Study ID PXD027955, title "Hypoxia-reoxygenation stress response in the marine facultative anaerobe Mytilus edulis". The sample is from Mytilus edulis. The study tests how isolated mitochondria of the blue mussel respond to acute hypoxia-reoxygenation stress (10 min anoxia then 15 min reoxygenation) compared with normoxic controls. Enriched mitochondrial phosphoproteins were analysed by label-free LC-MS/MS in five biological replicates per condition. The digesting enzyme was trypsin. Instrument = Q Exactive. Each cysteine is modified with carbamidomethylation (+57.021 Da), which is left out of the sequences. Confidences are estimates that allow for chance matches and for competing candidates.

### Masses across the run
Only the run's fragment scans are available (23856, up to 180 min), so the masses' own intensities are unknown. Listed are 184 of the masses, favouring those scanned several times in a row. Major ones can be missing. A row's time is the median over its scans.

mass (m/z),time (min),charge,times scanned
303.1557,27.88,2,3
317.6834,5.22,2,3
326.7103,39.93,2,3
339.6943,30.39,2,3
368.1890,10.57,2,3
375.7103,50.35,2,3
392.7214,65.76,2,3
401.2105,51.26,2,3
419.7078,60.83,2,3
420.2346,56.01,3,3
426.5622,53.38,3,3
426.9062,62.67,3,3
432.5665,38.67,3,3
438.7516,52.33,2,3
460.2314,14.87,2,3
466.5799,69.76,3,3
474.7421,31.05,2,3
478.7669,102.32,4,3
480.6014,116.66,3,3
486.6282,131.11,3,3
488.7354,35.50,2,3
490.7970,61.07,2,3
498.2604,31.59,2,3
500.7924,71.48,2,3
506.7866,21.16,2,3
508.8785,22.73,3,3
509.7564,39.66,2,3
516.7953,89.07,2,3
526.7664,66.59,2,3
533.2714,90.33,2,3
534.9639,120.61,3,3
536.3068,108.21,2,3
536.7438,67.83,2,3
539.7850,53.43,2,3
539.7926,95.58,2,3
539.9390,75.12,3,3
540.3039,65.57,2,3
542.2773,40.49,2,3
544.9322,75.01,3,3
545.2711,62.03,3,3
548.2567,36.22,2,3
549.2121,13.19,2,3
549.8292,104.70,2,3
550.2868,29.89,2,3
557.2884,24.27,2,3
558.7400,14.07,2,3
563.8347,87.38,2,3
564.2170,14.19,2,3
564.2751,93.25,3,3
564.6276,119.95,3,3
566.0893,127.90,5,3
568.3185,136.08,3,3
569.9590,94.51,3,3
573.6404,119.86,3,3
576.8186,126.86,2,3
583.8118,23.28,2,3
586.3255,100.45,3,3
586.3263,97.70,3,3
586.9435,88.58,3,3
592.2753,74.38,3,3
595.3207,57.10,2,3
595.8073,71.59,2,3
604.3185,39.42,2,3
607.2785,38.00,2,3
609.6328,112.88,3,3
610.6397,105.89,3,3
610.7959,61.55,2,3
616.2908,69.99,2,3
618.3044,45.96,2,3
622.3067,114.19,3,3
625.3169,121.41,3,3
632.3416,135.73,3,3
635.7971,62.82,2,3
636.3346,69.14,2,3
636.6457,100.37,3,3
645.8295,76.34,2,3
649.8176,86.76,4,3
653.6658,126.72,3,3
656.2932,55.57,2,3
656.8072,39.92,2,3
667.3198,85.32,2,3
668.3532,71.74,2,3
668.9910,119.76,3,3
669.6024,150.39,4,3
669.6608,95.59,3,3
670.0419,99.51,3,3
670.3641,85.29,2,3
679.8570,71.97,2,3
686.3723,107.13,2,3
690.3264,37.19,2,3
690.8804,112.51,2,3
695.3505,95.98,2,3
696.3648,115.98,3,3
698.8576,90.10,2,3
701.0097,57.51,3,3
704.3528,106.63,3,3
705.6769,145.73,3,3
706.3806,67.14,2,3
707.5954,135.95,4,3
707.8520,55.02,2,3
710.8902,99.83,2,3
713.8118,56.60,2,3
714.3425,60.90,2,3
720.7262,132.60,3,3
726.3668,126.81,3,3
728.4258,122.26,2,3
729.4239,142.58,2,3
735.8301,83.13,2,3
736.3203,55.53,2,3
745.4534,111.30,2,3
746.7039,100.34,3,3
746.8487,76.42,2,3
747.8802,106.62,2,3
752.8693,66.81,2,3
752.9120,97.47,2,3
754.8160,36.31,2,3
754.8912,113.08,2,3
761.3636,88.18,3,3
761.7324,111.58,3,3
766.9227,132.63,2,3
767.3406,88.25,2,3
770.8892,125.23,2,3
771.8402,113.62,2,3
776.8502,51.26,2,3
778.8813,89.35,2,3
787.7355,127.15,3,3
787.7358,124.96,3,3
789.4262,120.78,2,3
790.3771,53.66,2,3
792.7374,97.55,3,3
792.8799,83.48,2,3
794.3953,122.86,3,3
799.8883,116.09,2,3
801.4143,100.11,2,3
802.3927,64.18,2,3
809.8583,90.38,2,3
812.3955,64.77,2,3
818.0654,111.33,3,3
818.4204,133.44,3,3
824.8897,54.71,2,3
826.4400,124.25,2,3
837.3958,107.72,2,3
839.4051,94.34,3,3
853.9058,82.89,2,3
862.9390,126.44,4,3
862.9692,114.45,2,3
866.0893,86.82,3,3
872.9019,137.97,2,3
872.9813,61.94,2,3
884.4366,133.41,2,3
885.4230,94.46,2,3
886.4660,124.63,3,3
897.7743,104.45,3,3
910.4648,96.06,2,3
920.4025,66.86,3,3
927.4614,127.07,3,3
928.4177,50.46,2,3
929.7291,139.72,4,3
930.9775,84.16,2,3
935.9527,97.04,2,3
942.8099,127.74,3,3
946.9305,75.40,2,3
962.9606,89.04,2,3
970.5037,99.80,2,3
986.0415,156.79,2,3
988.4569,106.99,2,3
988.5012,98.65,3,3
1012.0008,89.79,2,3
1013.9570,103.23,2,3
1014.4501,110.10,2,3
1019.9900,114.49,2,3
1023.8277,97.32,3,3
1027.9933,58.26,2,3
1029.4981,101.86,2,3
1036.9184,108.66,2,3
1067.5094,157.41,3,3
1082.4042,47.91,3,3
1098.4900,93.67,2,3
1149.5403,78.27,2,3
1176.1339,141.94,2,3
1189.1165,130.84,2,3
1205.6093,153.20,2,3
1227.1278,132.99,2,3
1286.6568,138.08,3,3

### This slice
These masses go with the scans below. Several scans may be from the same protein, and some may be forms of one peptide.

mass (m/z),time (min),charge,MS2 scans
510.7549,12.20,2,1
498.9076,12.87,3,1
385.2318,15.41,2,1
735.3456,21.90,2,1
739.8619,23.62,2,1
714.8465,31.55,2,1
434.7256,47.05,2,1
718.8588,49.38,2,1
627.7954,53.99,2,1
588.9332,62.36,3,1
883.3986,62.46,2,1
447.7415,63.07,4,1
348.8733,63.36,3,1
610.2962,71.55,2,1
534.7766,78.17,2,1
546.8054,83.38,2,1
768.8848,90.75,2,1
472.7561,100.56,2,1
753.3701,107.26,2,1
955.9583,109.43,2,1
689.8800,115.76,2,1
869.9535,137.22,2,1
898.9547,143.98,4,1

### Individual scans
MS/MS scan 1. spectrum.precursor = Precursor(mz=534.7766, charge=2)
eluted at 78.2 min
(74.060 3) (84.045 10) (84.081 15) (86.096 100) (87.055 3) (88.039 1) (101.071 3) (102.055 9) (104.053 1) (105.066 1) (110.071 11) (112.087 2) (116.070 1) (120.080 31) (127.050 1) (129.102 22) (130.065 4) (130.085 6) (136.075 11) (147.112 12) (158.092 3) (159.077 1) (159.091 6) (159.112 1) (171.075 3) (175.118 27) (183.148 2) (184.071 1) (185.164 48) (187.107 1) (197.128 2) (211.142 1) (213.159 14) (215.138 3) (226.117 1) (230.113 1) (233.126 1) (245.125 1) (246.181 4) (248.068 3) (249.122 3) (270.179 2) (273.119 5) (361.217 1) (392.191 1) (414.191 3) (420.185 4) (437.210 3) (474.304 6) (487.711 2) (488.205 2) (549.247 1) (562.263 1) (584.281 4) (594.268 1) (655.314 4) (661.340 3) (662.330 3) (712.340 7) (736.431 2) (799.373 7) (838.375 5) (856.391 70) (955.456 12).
Matched peaks:
175.118: y1
437.210: y3
584.281: y4
655.314: y5
712.340: y6
799.373: y7
856.391: y8
955.456: y9
213.159: b2
270.179: b3
158.092: y1-NH3
273.119: y2-NH3
420.185: y3-NH3
838.375: y8-H2O
185.164: a2
86.096: L/I immonium
88.039: D immonium
112.087: R-NH3 immonium
120.080: F immonium
Candidates:
#1 IVGSGAFFDR (99%)

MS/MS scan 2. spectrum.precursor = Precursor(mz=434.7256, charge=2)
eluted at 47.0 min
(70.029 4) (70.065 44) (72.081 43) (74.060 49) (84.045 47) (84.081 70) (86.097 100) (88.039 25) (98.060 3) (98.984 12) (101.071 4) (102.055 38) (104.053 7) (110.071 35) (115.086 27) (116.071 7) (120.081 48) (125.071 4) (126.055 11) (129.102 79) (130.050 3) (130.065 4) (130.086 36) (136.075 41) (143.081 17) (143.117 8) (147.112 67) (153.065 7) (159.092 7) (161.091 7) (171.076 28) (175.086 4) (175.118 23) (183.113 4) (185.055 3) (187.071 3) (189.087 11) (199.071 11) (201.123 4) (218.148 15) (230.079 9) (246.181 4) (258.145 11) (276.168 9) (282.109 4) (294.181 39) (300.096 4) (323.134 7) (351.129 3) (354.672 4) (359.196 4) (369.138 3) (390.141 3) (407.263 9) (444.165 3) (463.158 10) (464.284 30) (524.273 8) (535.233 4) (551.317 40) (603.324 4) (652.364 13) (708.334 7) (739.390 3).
Matched peaks:
147.112: y1
294.181: y2
407.263: y3
464.284: y4
551.317: y5
652.364: y6
739.390: y7
129.102: y1-H2O
130.086: y1-NH3
276.168: y2-H2O
199.071: b2-H2O
102.055: a1
189.087: a2
258.145: internal SGL
74.060: T immonium
84.045: E-H2O immonium
84.081: K-NH3 immonium
86.097: L/I immonium
120.081: F immonium
Candidates:
#1 ESTSGLFK (99%)

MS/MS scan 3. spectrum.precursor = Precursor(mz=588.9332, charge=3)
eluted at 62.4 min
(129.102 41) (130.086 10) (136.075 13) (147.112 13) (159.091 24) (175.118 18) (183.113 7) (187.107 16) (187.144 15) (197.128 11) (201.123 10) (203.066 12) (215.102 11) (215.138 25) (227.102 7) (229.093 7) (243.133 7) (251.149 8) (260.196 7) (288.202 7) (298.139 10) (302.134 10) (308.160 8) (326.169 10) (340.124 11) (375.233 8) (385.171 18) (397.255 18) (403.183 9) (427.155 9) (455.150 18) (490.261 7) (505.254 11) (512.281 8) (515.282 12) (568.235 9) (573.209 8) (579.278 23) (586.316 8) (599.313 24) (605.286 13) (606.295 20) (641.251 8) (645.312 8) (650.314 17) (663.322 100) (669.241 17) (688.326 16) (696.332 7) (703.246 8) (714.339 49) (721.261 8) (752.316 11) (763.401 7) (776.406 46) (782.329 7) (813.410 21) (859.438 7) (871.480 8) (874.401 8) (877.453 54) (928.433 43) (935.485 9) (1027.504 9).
Matched peaks:
147.112: y1
260.196: y2
397.255: y3
512.281: y4
599.313: y5
714.339: y6
813.410: y7
928.433: y8
1027.504: y9
229.093: b2
129.102: y1-H2O
130.086: y1-NH3
696.332: y6-H2O
505.254: y9-H2O++
579.278: y10-NH3++
573.209: b6-H2O
721.261: b7-NH3
302.134: internal VDS
340.124: internal SDH
455.150: internal DSDH
Candidates:
#1 NNM[Oxidation]GGTFVDVDSDHIK (99%)

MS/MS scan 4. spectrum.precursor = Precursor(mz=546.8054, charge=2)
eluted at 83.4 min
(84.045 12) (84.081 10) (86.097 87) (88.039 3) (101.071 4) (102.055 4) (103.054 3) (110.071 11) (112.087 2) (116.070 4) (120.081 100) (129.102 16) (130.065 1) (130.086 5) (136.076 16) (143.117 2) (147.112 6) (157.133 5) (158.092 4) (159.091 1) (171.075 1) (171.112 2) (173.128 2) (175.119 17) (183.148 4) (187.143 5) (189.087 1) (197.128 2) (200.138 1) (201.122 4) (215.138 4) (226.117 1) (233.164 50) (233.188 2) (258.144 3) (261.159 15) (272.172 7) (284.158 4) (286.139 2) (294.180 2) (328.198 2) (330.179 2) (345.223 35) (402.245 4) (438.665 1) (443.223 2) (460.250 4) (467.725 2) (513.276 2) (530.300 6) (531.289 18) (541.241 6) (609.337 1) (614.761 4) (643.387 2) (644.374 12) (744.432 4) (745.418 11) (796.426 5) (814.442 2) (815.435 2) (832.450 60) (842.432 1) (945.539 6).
Matched peaks:
175.119: y1
345.223: y3
460.250: y4
531.289: y5
644.374: y6
745.418: y7
832.450: y8
945.539: y9
261.159: b2
158.092: y1-NH3
328.198: y3-NH3
443.223: y4-NH3
513.276: y5-H2O
814.442: y8-H2O
330.179: b3-H2O
233.164: a2
143.117: internal GI-CO
171.075: internal ST-H2O
171.112: internal GI
173.128: internal LS-CO
187.143: internal TI-CO
189.087: internal ST
197.128: internal TI-H2O
201.122: internal LS
215.138: internal TI
286.139: internal DGI
86.097: L/I immonium
88.039: D immonium
112.087: R-NH3 immonium
120.081: F immonium
Candidates:
#1 FLSTIADGIR (99%)

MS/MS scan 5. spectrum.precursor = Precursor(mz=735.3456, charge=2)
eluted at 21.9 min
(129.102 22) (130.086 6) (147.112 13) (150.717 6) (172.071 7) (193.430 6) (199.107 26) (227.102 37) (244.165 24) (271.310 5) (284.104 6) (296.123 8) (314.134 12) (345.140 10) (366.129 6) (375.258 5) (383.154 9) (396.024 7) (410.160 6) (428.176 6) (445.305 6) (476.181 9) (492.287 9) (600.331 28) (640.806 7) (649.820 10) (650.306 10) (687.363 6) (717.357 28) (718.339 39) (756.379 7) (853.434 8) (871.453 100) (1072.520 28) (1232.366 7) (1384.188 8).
Matched peaks:
147.112: y1
244.165: y2
600.331: y6
687.363: y7
871.453: y9
1072.520: y11
649.820: y13++
172.071: b2
129.102: y1-H2O
130.086: y1-NH3
756.379: y8-H2O
853.434: y9-H2O
640.806: y13-H2O++
199.107: internal PT
227.102: internal PE
296.123: internal PES-H2O
314.134: internal PES
428.176: internal NPES
Candidates:
#1 GNPESNPSSPTGTPK (99%)

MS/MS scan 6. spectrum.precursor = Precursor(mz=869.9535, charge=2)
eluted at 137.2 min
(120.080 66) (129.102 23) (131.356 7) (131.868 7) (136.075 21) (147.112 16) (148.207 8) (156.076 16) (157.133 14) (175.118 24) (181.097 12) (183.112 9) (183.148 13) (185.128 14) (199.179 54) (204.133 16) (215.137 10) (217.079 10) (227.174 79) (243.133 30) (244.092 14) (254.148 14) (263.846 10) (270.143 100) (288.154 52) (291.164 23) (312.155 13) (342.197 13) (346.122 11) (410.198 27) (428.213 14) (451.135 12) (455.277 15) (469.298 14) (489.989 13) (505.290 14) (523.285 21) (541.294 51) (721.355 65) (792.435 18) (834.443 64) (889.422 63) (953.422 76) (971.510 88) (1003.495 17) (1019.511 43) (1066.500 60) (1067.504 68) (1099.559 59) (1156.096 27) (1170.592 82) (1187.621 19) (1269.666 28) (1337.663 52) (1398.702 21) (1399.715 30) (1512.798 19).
Matched peaks:
147.112: y1
204.133: y2
291.164: y3
505.290: y5
953.422: y9
1066.500: y10
1337.663: y13
288.154: b3
129.102: y1-H2O
889.422: y9-CH4SO
270.143: b3-H2O
541.294: b6-H2O
1067.504: y10 iso1
Candidates:
#1 SSLLSAILGEM[Oxidation]DTISGK selected as M+1 (99%)

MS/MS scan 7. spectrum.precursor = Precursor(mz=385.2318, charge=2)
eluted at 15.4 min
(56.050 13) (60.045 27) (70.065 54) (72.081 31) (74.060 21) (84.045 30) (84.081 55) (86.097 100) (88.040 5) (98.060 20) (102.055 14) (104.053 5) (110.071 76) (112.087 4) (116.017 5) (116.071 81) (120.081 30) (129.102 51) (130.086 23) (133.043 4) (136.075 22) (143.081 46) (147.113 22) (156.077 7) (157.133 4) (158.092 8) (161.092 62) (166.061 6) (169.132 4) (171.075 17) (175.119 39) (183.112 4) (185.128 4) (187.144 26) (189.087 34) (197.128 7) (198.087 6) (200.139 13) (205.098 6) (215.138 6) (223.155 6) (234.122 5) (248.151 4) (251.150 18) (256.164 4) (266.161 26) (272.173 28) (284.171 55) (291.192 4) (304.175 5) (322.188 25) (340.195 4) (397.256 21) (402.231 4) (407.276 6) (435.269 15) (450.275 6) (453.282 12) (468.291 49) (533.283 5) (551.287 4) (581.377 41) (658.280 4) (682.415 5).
Matched peaks:
147.113: y1
284.171: y2
397.256: y3
468.291: y4
581.377: y5
291.192: y5++
189.087: b2
129.102: y1-H2O
130.086: y1-NH3
266.161: y2-H2O
171.075: b2-H2O
60.045: a1
161.092: a2
322.188: internal ALH
435.269: internal LALH
74.060: T immonium
84.081: K-NH3 immonium
86.097: L/I immonium
110.071: H immonium
Candidates:
#1 STLALHK (99%)

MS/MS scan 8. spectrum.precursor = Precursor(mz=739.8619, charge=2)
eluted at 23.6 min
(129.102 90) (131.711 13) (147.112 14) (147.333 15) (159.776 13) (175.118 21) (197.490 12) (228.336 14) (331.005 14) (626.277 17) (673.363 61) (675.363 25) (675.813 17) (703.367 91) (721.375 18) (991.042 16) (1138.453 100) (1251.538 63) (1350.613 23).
Matched peaks:
175.118: y1
1138.453: y9
1251.538: y10
626.277: y10++
1350.613: y11
675.813: y11++
Candidates:
#1 KVITEDDKDEMR (90%)

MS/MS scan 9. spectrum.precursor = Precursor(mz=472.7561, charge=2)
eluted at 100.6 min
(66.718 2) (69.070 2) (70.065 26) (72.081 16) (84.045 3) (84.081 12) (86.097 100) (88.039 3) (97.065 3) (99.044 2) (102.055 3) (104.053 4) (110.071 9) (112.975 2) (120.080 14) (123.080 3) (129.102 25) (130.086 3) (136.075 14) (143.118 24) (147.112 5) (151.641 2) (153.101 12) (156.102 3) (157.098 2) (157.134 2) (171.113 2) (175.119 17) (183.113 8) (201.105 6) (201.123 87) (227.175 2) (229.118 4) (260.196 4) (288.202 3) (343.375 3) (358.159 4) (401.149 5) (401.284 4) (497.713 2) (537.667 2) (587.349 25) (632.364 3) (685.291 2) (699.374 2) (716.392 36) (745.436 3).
Matched peaks:
175.119: y1
288.202: y2
401.284: y3
587.349: y5
716.392: y6
229.118: b2
358.159: b3
88.039: a1
201.123: a2
227.175: internal LL
84.045: E-H2O immonium
86.097: L/I immonium
102.055: E immonium
Candidates:
#1 DLEDALLR (55%)

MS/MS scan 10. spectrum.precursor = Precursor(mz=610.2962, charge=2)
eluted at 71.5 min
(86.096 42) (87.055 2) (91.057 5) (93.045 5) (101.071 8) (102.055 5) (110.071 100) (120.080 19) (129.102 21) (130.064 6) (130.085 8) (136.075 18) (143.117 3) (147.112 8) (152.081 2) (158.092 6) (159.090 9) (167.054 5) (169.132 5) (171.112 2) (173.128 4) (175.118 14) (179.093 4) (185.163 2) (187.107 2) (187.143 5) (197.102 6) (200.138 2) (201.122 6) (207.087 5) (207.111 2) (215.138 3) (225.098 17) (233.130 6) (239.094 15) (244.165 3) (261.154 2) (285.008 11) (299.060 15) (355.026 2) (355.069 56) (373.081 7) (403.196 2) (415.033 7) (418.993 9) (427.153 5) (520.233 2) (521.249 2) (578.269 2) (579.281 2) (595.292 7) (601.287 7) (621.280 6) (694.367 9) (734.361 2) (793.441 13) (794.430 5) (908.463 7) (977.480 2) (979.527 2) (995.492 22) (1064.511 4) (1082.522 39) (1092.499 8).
Matched peaks:
175.118: y1
595.292: y4
694.367: y5
793.441: y6
908.463: y7
995.492: y8
1082.522: y9
225.098: b2
427.153: b4
158.092: y1-NH3
578.269: y4-NH3
977.480: y8-H2O
1064.511: y9-H2O
207.087: b2-H2O
197.102: a2
601.287: parent-H2O++
110.071: H immonium
120.080: F immonium
159.090: W immonium
Candidates:
#1 HSSDVVWSFR (99%)

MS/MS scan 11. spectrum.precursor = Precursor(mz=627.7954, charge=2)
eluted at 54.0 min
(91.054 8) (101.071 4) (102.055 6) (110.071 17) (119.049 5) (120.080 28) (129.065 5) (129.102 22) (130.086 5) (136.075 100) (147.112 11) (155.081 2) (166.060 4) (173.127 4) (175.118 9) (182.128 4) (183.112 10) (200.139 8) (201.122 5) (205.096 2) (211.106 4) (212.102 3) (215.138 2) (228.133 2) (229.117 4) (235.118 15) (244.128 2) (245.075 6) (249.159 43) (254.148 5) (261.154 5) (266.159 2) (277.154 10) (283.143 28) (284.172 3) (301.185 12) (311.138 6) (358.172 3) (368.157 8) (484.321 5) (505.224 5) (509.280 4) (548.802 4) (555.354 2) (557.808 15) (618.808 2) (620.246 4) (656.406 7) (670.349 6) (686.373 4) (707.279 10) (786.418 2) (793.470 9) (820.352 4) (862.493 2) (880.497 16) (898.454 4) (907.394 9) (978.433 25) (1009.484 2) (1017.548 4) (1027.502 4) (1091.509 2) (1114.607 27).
Matched peaks:
147.112: y1
261.154: y2
505.224: y4
620.246: y5
707.279: y6
820.352: y7
907.394: y8
978.433: y9
1091.509: y10
277.154: b2
129.102: y1-H2O
130.086: y1-NH3
244.128: y2-NH3
249.159: a2
102.055: E immonium
136.075: Y immonium
Candidates:
#1 YIASLSDDENK (99%)

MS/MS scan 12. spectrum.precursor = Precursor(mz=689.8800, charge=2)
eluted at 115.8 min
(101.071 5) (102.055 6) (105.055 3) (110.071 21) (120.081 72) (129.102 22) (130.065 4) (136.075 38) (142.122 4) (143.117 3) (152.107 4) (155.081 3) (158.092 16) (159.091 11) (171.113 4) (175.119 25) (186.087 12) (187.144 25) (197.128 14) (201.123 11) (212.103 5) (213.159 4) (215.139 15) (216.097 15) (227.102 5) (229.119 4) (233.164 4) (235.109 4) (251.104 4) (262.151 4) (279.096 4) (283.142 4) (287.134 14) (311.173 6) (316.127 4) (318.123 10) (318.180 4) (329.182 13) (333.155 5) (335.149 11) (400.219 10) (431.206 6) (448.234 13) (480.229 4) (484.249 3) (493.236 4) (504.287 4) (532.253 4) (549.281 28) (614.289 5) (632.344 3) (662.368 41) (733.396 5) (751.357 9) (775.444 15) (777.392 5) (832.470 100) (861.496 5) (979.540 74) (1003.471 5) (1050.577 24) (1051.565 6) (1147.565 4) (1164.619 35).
Matched peaks:
175.119: y1
335.149: y2
448.234: y3
549.281: y4
662.368: y5
775.444: y6
832.470: y7
979.540: y8
1050.577: y9
1164.619: y10
215.139: b2
329.182: b3
400.219: b4
158.092: y1-NH3
318.123: y2-NH3
431.206: y3-NH3
532.253: y4-NH3
197.128: b2-H2O
311.173: b3-H2O
187.144: a2
143.117: internal GL-CO
171.113: internal GL
186.087: internal NA
216.097: internal TN
287.134: internal TNA
318.180: internal FGL
333.155: internal NAF
120.081: F immonium
Candidates:
#1 LTNAFGLLTLCR (99%)

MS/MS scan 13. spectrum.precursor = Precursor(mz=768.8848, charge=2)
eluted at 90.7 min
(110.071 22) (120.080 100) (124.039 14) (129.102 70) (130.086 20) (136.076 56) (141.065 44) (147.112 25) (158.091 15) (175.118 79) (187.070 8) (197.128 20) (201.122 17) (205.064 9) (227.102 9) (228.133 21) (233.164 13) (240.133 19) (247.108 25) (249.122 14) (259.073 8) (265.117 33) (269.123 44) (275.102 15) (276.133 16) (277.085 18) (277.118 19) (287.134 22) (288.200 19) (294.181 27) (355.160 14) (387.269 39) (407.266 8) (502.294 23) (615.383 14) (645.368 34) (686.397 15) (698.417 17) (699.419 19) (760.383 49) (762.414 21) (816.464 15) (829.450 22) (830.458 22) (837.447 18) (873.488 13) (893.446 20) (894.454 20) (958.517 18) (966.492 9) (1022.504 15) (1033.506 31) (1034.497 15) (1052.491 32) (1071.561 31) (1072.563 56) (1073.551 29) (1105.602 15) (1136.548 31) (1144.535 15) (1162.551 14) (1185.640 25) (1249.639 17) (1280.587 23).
Matched peaks:
175.118: y1
645.368: y5
760.383: y6
1052.491: y8
1280.587: y10
158.091: y1-NH3
1034.497: y8-H2O
240.133: b2-NH3
355.160: b3-NH3
136.076: Y immonium
Candidates:
#1 QKDIYEDILEDR (60%)

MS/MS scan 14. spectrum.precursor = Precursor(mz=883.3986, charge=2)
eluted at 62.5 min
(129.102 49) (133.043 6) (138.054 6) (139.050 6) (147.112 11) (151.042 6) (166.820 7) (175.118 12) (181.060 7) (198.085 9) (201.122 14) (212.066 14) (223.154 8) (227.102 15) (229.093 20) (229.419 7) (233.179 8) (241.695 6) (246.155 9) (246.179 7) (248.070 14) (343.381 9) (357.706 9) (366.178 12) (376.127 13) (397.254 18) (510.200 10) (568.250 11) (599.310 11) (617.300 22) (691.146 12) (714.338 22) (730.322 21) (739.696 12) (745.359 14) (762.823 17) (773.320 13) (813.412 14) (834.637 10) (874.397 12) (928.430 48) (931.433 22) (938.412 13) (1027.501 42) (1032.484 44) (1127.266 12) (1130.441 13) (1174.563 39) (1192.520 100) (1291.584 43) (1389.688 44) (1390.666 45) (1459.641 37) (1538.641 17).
Matched peaks:
147.112: y1
397.254: y3
599.310: y5
714.338: y6
813.412: y7
928.430: y8
1027.501: y9
1174.563: y10
229.093: b2
376.127: b3
129.102: y1-H2O
212.066: b2-NH3
366.178: internal DHI
Candidates:
#1 NNM[Oxidation]GGTFVDVDSDHIK selected as M+1 (99%)

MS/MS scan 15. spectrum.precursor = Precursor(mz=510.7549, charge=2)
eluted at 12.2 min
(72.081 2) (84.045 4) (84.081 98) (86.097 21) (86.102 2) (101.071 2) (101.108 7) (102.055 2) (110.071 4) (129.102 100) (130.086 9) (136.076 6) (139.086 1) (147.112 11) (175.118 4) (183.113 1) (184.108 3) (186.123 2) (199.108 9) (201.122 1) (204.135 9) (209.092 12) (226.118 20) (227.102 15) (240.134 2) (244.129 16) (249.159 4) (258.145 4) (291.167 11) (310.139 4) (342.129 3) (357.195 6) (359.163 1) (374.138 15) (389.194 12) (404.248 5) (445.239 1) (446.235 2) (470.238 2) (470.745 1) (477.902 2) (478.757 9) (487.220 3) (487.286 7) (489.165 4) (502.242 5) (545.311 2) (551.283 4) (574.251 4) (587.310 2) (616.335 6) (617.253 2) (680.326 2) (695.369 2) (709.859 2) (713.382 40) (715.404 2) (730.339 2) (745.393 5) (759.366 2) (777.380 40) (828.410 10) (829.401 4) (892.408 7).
Matched peaks:
147.112: y1
204.135: y2
291.167: y3
404.248: y4
551.283: y5
680.326: y6
777.380: y7
389.194: y7++
892.408: y8
244.129: b2
617.253: b5
730.339: b6
129.102: y1-H2O
130.086: y1-NH3
186.123: y2-H2O
487.286: y5-CH4SO
713.382: y7-CH4SO
759.366: y7-H2O
357.195: y7-CH4SO++
828.410: y8-CH4SO
226.118: b2-H2O
227.102: b2-NH3
101.108: a1
478.757: parent-CH4SO++
502.242: parent-NH3++
240.134: internal ISG-H2O
258.145: internal ISG
342.129: internal DPE
374.138: internal PEM[Oxidation]
487.220: internal PEM[Oxidation]I
489.165: internal DPEM[Oxidation]
574.251: internal PEM[Oxidation]IS
84.045: E-H2O immonium
84.081: K-NH3 immonium
86.097: L/I immonium
102.055: E immonium
Candidates:
#1 KDPEM[Oxidation]ISGK (99%)

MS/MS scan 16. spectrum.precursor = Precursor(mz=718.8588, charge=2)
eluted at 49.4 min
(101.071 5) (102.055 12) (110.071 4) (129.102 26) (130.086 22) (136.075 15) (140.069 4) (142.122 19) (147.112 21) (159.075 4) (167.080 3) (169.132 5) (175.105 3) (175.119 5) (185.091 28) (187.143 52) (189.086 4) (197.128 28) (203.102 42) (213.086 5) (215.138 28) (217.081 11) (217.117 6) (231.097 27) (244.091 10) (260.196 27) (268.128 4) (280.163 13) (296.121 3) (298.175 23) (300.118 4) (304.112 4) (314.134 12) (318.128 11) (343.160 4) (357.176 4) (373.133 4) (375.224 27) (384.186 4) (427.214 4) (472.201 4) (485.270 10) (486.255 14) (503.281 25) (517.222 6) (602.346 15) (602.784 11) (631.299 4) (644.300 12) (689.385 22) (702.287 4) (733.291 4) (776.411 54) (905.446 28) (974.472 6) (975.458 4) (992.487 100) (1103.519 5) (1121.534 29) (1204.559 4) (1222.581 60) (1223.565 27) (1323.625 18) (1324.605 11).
Matched peaks:
147.112: y1
260.196: y2
375.224: y3
503.281: y4
602.346: y5
689.385: y6
776.411: y7
905.446: y8
992.487: y9
1121.534: y10
1222.581: y11
1323.625: y12
215.138: b2
129.102: y1-H2O
130.086: y1-NH3
485.270: y4-H2O
486.255: y4-NH3
974.472: y9-H2O
975.458: y9-NH3
1103.519: y10-H2O
1204.559: y11-H2O
602.784: y11-H2O++
197.128: b2-H2O
298.175: b3-H2O
427.214: b4-H2O
187.143: a2
175.105: internal TT-CO
185.091: internal TT-H2O
189.086: internal ES-CO
203.102: internal TT
213.086: internal TE-H2O
217.081: internal ES
231.097: internal TE
244.091: internal QD
300.118: internal TES-H2O
304.112: internal SES
318.128: internal TES
343.160: internal VQD
357.176: internal QDL
101.071: Q immonium
102.055: E immonium
Candidates:
#1 ITTESESSVQDLK (99%)

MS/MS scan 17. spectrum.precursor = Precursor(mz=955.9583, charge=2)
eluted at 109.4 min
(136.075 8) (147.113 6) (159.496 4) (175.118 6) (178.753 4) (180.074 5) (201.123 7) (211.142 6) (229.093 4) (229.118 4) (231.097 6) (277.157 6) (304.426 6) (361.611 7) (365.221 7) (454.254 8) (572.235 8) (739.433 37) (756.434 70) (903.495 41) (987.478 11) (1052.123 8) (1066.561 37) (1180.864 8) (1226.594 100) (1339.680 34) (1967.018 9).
Matched peaks:
175.118: y1
756.434: y7
903.495: y8
1066.561: y9
1226.594: y10
1339.680: y11
572.235: b5
229.093: internal NN
136.075: Y immonium
Candidates:
#1 VDENNICYFPSVIANR (90%)

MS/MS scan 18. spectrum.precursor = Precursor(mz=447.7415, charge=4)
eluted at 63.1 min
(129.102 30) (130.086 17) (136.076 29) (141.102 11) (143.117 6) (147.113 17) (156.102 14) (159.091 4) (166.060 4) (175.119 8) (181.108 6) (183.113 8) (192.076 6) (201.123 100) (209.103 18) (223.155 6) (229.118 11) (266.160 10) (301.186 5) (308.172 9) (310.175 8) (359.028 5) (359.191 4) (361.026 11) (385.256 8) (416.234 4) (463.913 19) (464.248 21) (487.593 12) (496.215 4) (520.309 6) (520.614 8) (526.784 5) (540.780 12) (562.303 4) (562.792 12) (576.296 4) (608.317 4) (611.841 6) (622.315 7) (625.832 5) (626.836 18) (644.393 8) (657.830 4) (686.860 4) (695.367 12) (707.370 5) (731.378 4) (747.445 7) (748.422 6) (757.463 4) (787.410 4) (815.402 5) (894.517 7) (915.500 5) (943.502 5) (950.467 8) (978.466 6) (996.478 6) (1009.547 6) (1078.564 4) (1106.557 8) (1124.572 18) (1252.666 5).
Matched peaks:
147.113: y1
310.175: y2
520.309: y4
747.445: y6
894.517: y7
1009.547: y8
1124.572: y9
562.792: y9++
1252.666: y10
626.836: y10++
695.367: y11++
463.913: y11+++
487.593: y12+++
520.614: y13+++
229.118: b2
129.102: y1-H2O
130.086: y1-NH3
1106.557: y9-H2O
731.378: b13-NH3++
201.123: a2
181.108: internal AH-CO
209.103: internal AH
266.160: internal HK
308.172: internal VAH
496.215: internal HKDD
136.076: Y immonium
464.248: y11+++ iso1
Candidates:
#1 DIVAHKDDFARPLYK (99%)

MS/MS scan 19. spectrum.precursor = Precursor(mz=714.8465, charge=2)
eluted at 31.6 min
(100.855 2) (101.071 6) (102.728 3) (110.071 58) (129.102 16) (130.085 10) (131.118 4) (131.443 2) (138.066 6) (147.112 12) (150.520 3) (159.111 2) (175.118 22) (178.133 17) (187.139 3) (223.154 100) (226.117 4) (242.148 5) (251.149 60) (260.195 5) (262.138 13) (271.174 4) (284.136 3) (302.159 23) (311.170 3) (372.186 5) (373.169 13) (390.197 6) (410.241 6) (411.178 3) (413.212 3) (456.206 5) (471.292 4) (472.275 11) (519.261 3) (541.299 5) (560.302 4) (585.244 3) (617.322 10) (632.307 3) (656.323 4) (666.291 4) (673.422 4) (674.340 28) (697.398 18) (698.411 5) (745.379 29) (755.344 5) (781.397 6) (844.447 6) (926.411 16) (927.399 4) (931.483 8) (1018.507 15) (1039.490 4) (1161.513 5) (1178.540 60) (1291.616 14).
Matched peaks: none made
Candidates: no peptide assigned

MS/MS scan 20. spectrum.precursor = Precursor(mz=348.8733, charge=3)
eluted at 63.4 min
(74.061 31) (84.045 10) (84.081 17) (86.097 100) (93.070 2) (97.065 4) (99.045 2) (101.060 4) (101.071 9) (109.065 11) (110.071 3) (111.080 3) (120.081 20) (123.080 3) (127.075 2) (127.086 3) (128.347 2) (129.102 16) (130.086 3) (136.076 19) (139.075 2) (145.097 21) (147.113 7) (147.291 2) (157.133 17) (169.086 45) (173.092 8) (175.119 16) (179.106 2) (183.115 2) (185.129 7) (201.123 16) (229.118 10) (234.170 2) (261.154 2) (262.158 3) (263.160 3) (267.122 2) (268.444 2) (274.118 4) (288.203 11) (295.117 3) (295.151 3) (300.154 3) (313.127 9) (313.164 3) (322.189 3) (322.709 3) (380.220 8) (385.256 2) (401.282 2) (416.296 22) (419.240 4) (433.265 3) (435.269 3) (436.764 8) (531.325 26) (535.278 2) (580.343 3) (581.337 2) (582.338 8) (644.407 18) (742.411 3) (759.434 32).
Matched peaks:
175.119: y1
288.203: y2
416.296: y3
531.325: y4
644.407: y5
322.709: y5++
759.434: y6
380.220: y6++
436.764: y7++
173.092: b2
742.411: y6-NH3
74.061: a1
145.097: a2
157.133: internal AL-CO
185.129: internal AL
201.123: internal LD-CO
229.118: internal LD
300.154: internal ALD
84.081: K-NH3 immonium
86.097: L/I immonium
Candidates:
#1 TALDIDKLR (99%)

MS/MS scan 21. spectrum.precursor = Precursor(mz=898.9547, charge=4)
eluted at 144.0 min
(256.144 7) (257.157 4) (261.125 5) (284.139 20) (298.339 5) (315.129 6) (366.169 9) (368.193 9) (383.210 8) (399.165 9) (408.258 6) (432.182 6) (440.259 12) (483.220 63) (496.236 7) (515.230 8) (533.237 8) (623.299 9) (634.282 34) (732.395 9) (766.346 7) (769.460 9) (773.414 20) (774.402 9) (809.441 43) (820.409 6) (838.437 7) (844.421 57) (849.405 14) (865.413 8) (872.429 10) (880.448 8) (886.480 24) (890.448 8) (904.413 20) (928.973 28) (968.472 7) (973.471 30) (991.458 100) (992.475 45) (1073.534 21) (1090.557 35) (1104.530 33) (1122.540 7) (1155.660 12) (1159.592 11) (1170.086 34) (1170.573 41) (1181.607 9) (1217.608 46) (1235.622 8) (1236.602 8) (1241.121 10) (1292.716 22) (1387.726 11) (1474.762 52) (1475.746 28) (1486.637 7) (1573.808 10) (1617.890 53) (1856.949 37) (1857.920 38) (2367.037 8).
Matched peaks:
623.299: y5
904.413: y8
991.458: y9
496.236: y9++
1104.530: y10
1217.608: y11
1387.726: y13
1474.762: y14
1573.808: y15
880.448: y16++
1856.949: y17
928.973: y17++
1170.086: y22++
533.237: b5
634.282: b6
844.421: b8
1090.557: b10
515.230: b5-H2O
973.471: b9-H2O
1073.534: b10-NH3
1235.622: b11-H2O
1236.602: b11-NH3
1475.746: b14-NH3
256.144: internal PW-CO
261.125: internal PY
284.139: internal PW
315.129: internal AQD
368.193: internal PAAQ
383.210: internal PWV
399.165: internal DPW
483.220: internal PAAQD
Candidates:
#1 TPYGNTPIFVYPAAQDPWVSGILISSGHFEAEK selected as M+1 (90%)

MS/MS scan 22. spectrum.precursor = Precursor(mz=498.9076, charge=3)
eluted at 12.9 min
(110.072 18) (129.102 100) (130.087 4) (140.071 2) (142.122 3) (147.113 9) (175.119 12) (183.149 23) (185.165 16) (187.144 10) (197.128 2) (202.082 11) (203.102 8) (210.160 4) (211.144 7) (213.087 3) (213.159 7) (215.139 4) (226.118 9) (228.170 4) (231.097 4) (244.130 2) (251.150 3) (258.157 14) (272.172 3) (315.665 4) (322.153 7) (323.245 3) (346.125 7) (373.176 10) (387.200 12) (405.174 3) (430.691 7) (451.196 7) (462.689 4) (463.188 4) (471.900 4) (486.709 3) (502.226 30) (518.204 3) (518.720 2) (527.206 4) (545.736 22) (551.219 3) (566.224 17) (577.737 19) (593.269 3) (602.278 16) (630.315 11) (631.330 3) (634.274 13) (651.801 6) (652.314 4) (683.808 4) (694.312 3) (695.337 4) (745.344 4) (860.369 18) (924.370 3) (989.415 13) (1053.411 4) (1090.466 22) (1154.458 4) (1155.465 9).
Relative to scan 8, this peptide measures about 15.99 Da heavier. Recurring here: scan 8's y1. Shifted by that mass, divided by the ion's charge: scan 8's y9 to 1154.458, y10++ to 634.274, y11++ to 683.808.
Matched peaks:
175.119: y1
322.153: y2
451.196: y3
566.224: y4
694.312: y5
405.174: y6++
924.370: y7
462.689: y7++
1053.411: y8
527.206: y8++
1154.458: y9
577.737: y9++
634.274: y10++
683.808: y11++
228.170: b2
258.157: y2-CH4SO
387.200: y3-CH4SO
502.226: y4-CH4SO
630.315: y5-CH4SO
745.344: y6-CH4SO
373.176: y6-CH4SO++
860.369: y7-CH4SO
430.691: y7-CH4SO++
989.415: y8-CH4SO
518.204: y8-H2O++
1090.466: y9-CH4SO
545.736: y9-CH4SO++
602.278: y10-CH4SO++
210.160: b2-H2O
211.144: b2-NH3
323.245: b3-H2O
651.801: b11-H2O++
346.125: internal TED
463.188: y7++ iso1
Candidates:
#1 KVITEDDKDEM[Oxidation]R (99%)

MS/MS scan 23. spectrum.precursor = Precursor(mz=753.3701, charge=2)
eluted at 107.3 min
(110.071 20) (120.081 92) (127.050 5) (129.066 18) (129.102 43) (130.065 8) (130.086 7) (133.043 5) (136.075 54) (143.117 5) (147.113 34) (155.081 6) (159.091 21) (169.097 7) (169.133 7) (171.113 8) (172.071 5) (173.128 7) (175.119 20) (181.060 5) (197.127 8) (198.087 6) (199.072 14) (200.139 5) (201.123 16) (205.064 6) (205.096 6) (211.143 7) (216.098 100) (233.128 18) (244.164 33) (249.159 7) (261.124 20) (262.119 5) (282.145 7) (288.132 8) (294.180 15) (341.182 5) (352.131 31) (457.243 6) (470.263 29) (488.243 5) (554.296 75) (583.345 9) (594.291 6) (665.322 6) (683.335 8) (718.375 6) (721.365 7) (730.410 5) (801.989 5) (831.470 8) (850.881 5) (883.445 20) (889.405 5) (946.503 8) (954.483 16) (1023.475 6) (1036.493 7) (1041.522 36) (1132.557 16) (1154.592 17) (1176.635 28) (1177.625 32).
Matched peaks:
147.113: y1
294.180: y2
457.243: y3
554.296: y4
683.335: y5
883.445: y7
954.483: y8
1041.522: y9
1154.592: y10
205.096: b2
352.131: b3
129.102: y1-H2O
130.086: y1-NH3
665.322: y5-H2O
288.132: b3-CH4SO
721.365: parent-CH4SO++
120.081: F immonium
136.075: Y immonium
Candidates:
#1 FGM[Oxidation]LSASLEPYFK (99%)

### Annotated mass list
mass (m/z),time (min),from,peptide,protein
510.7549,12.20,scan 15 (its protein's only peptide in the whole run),KDPEM[Oxidation]ISGK,"Mitochondrial pyruvate carrier-like protein,Mitochondrial pyruvate carrier 1,Probable mitochondrial pyruvate carrier 1 (A0A8S3T180) (rests on one peptide)"
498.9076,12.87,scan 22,KVITEDDKDEM[Oxidation]R,Major facilitator superfamily (MFS) profile domain-containing protein (A0A8S3QGH7)
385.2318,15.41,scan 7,STLALHK,GNPAT (A0A8S3Q2U0)
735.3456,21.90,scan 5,GNPESNPSSPTGTPK,Major facilitator superfamily (MFS) profile domain-containing protein (A0A8S3QGH7)
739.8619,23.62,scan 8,KVITEDDKDEMR,Major facilitator superfamily (MFS) profile domain-containing protein (A0A8S3QGH7)
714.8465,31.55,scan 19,unknown,-
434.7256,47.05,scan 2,ESTSGLFK,GNPAT (A0A8S3Q2U0)
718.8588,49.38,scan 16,ITTESESSVQDLK,Major facilitator superfamily (MFS) profile domain-containing protein (A0A8S3QGH7)
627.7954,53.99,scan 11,YIASLSDDENK,GNPAT (A0A8S3Q2U0)
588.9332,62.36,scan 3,NNM[Oxidation]GGTFVDVDSDHIK,Methyltransferase FkbM domain-containing protein (A0A8S3URS7)
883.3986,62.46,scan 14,NNM[Oxidation]GGTFVDVDSDHIK selected as M+1,Methyltransferase FkbM domain-containing protein (A0A8S3URS7)
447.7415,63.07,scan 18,DIVAHKDDFARPLYK,Major facilitator superfamily (MFS) profile domain-containing protein (A0A8S3QGH7)
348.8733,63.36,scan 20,TALDIDKLR,DNAH (A0A8S3PPL8)
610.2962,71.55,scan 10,HSSDVVWSFR,GNPAT (A0A8S3Q2U0)
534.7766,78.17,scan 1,IVGSGAFFDR,GPR158/179 extracellular domain-containing protein (A0A8S3SHR1)
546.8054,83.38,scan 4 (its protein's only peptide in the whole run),FLSTIADGIR,L-serine ammonia-lyase (A0A8S3QQ52) (rests on one peptide)
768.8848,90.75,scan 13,QKDIYEDILEDR (uncertain),"GNPAT (A0A8S3Q2U0), if the peptide is right"
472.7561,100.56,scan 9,DLEDALLR (uncertain),"DNAH (A0A8S3PPL8), if the peptide is right"
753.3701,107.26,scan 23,FGM[Oxidation]LSASLEPYFK,GNPAT (A0A8S3Q2U0)
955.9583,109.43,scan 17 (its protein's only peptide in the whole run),VDENNICYFPSVIANR,ABCC1 (A0A8S3QUZ3) (rests on one peptide)
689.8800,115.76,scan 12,LTNAFGLLTLCR,Major facilitator superfamily (MFS) profile domain-containing protein (A0A8S3QGH7)
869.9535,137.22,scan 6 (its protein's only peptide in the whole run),SSLLSAILGEM[Oxidation]DTISGK selected as M+1,ABCC3 (A0A8S3PTP3) (rests on one peptide)
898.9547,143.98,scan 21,TPYGNTPIFVYPAAQDPWVSGILISSGHFEAEK selected as M+1,Methyltransferase FkbM domain-containing protein (A0A8S3URS7)

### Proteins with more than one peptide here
- Scans 2, 7, 10, 11 and 23: 5 peptides of GNPAT (MEDL_4526, A0A8S3Q2U0). These scans cover residues 35-44, 248-260, 296-303, 344-354 and 427-433 of its 583 residues. Scan 13 may belong here too.
- Scans 3, 14 and 21: 2 peptides of Methyltransferase FkbM domain-containing protein (MEDL_57138, A0A8S3URS7). These scans cover residues 89-121 and 205-220 of its 338 residues.
- Scans 5, 8, 12, 16, 18 and 22: 5 peptides of Major facilitator superfamily (MFS) profile domain-containing protein (MEDL_10382, A0A8S3QGH7). These scans cover residues 106-117, 130-142, 176-190, 285-299 and 492-503 of its 576 residues.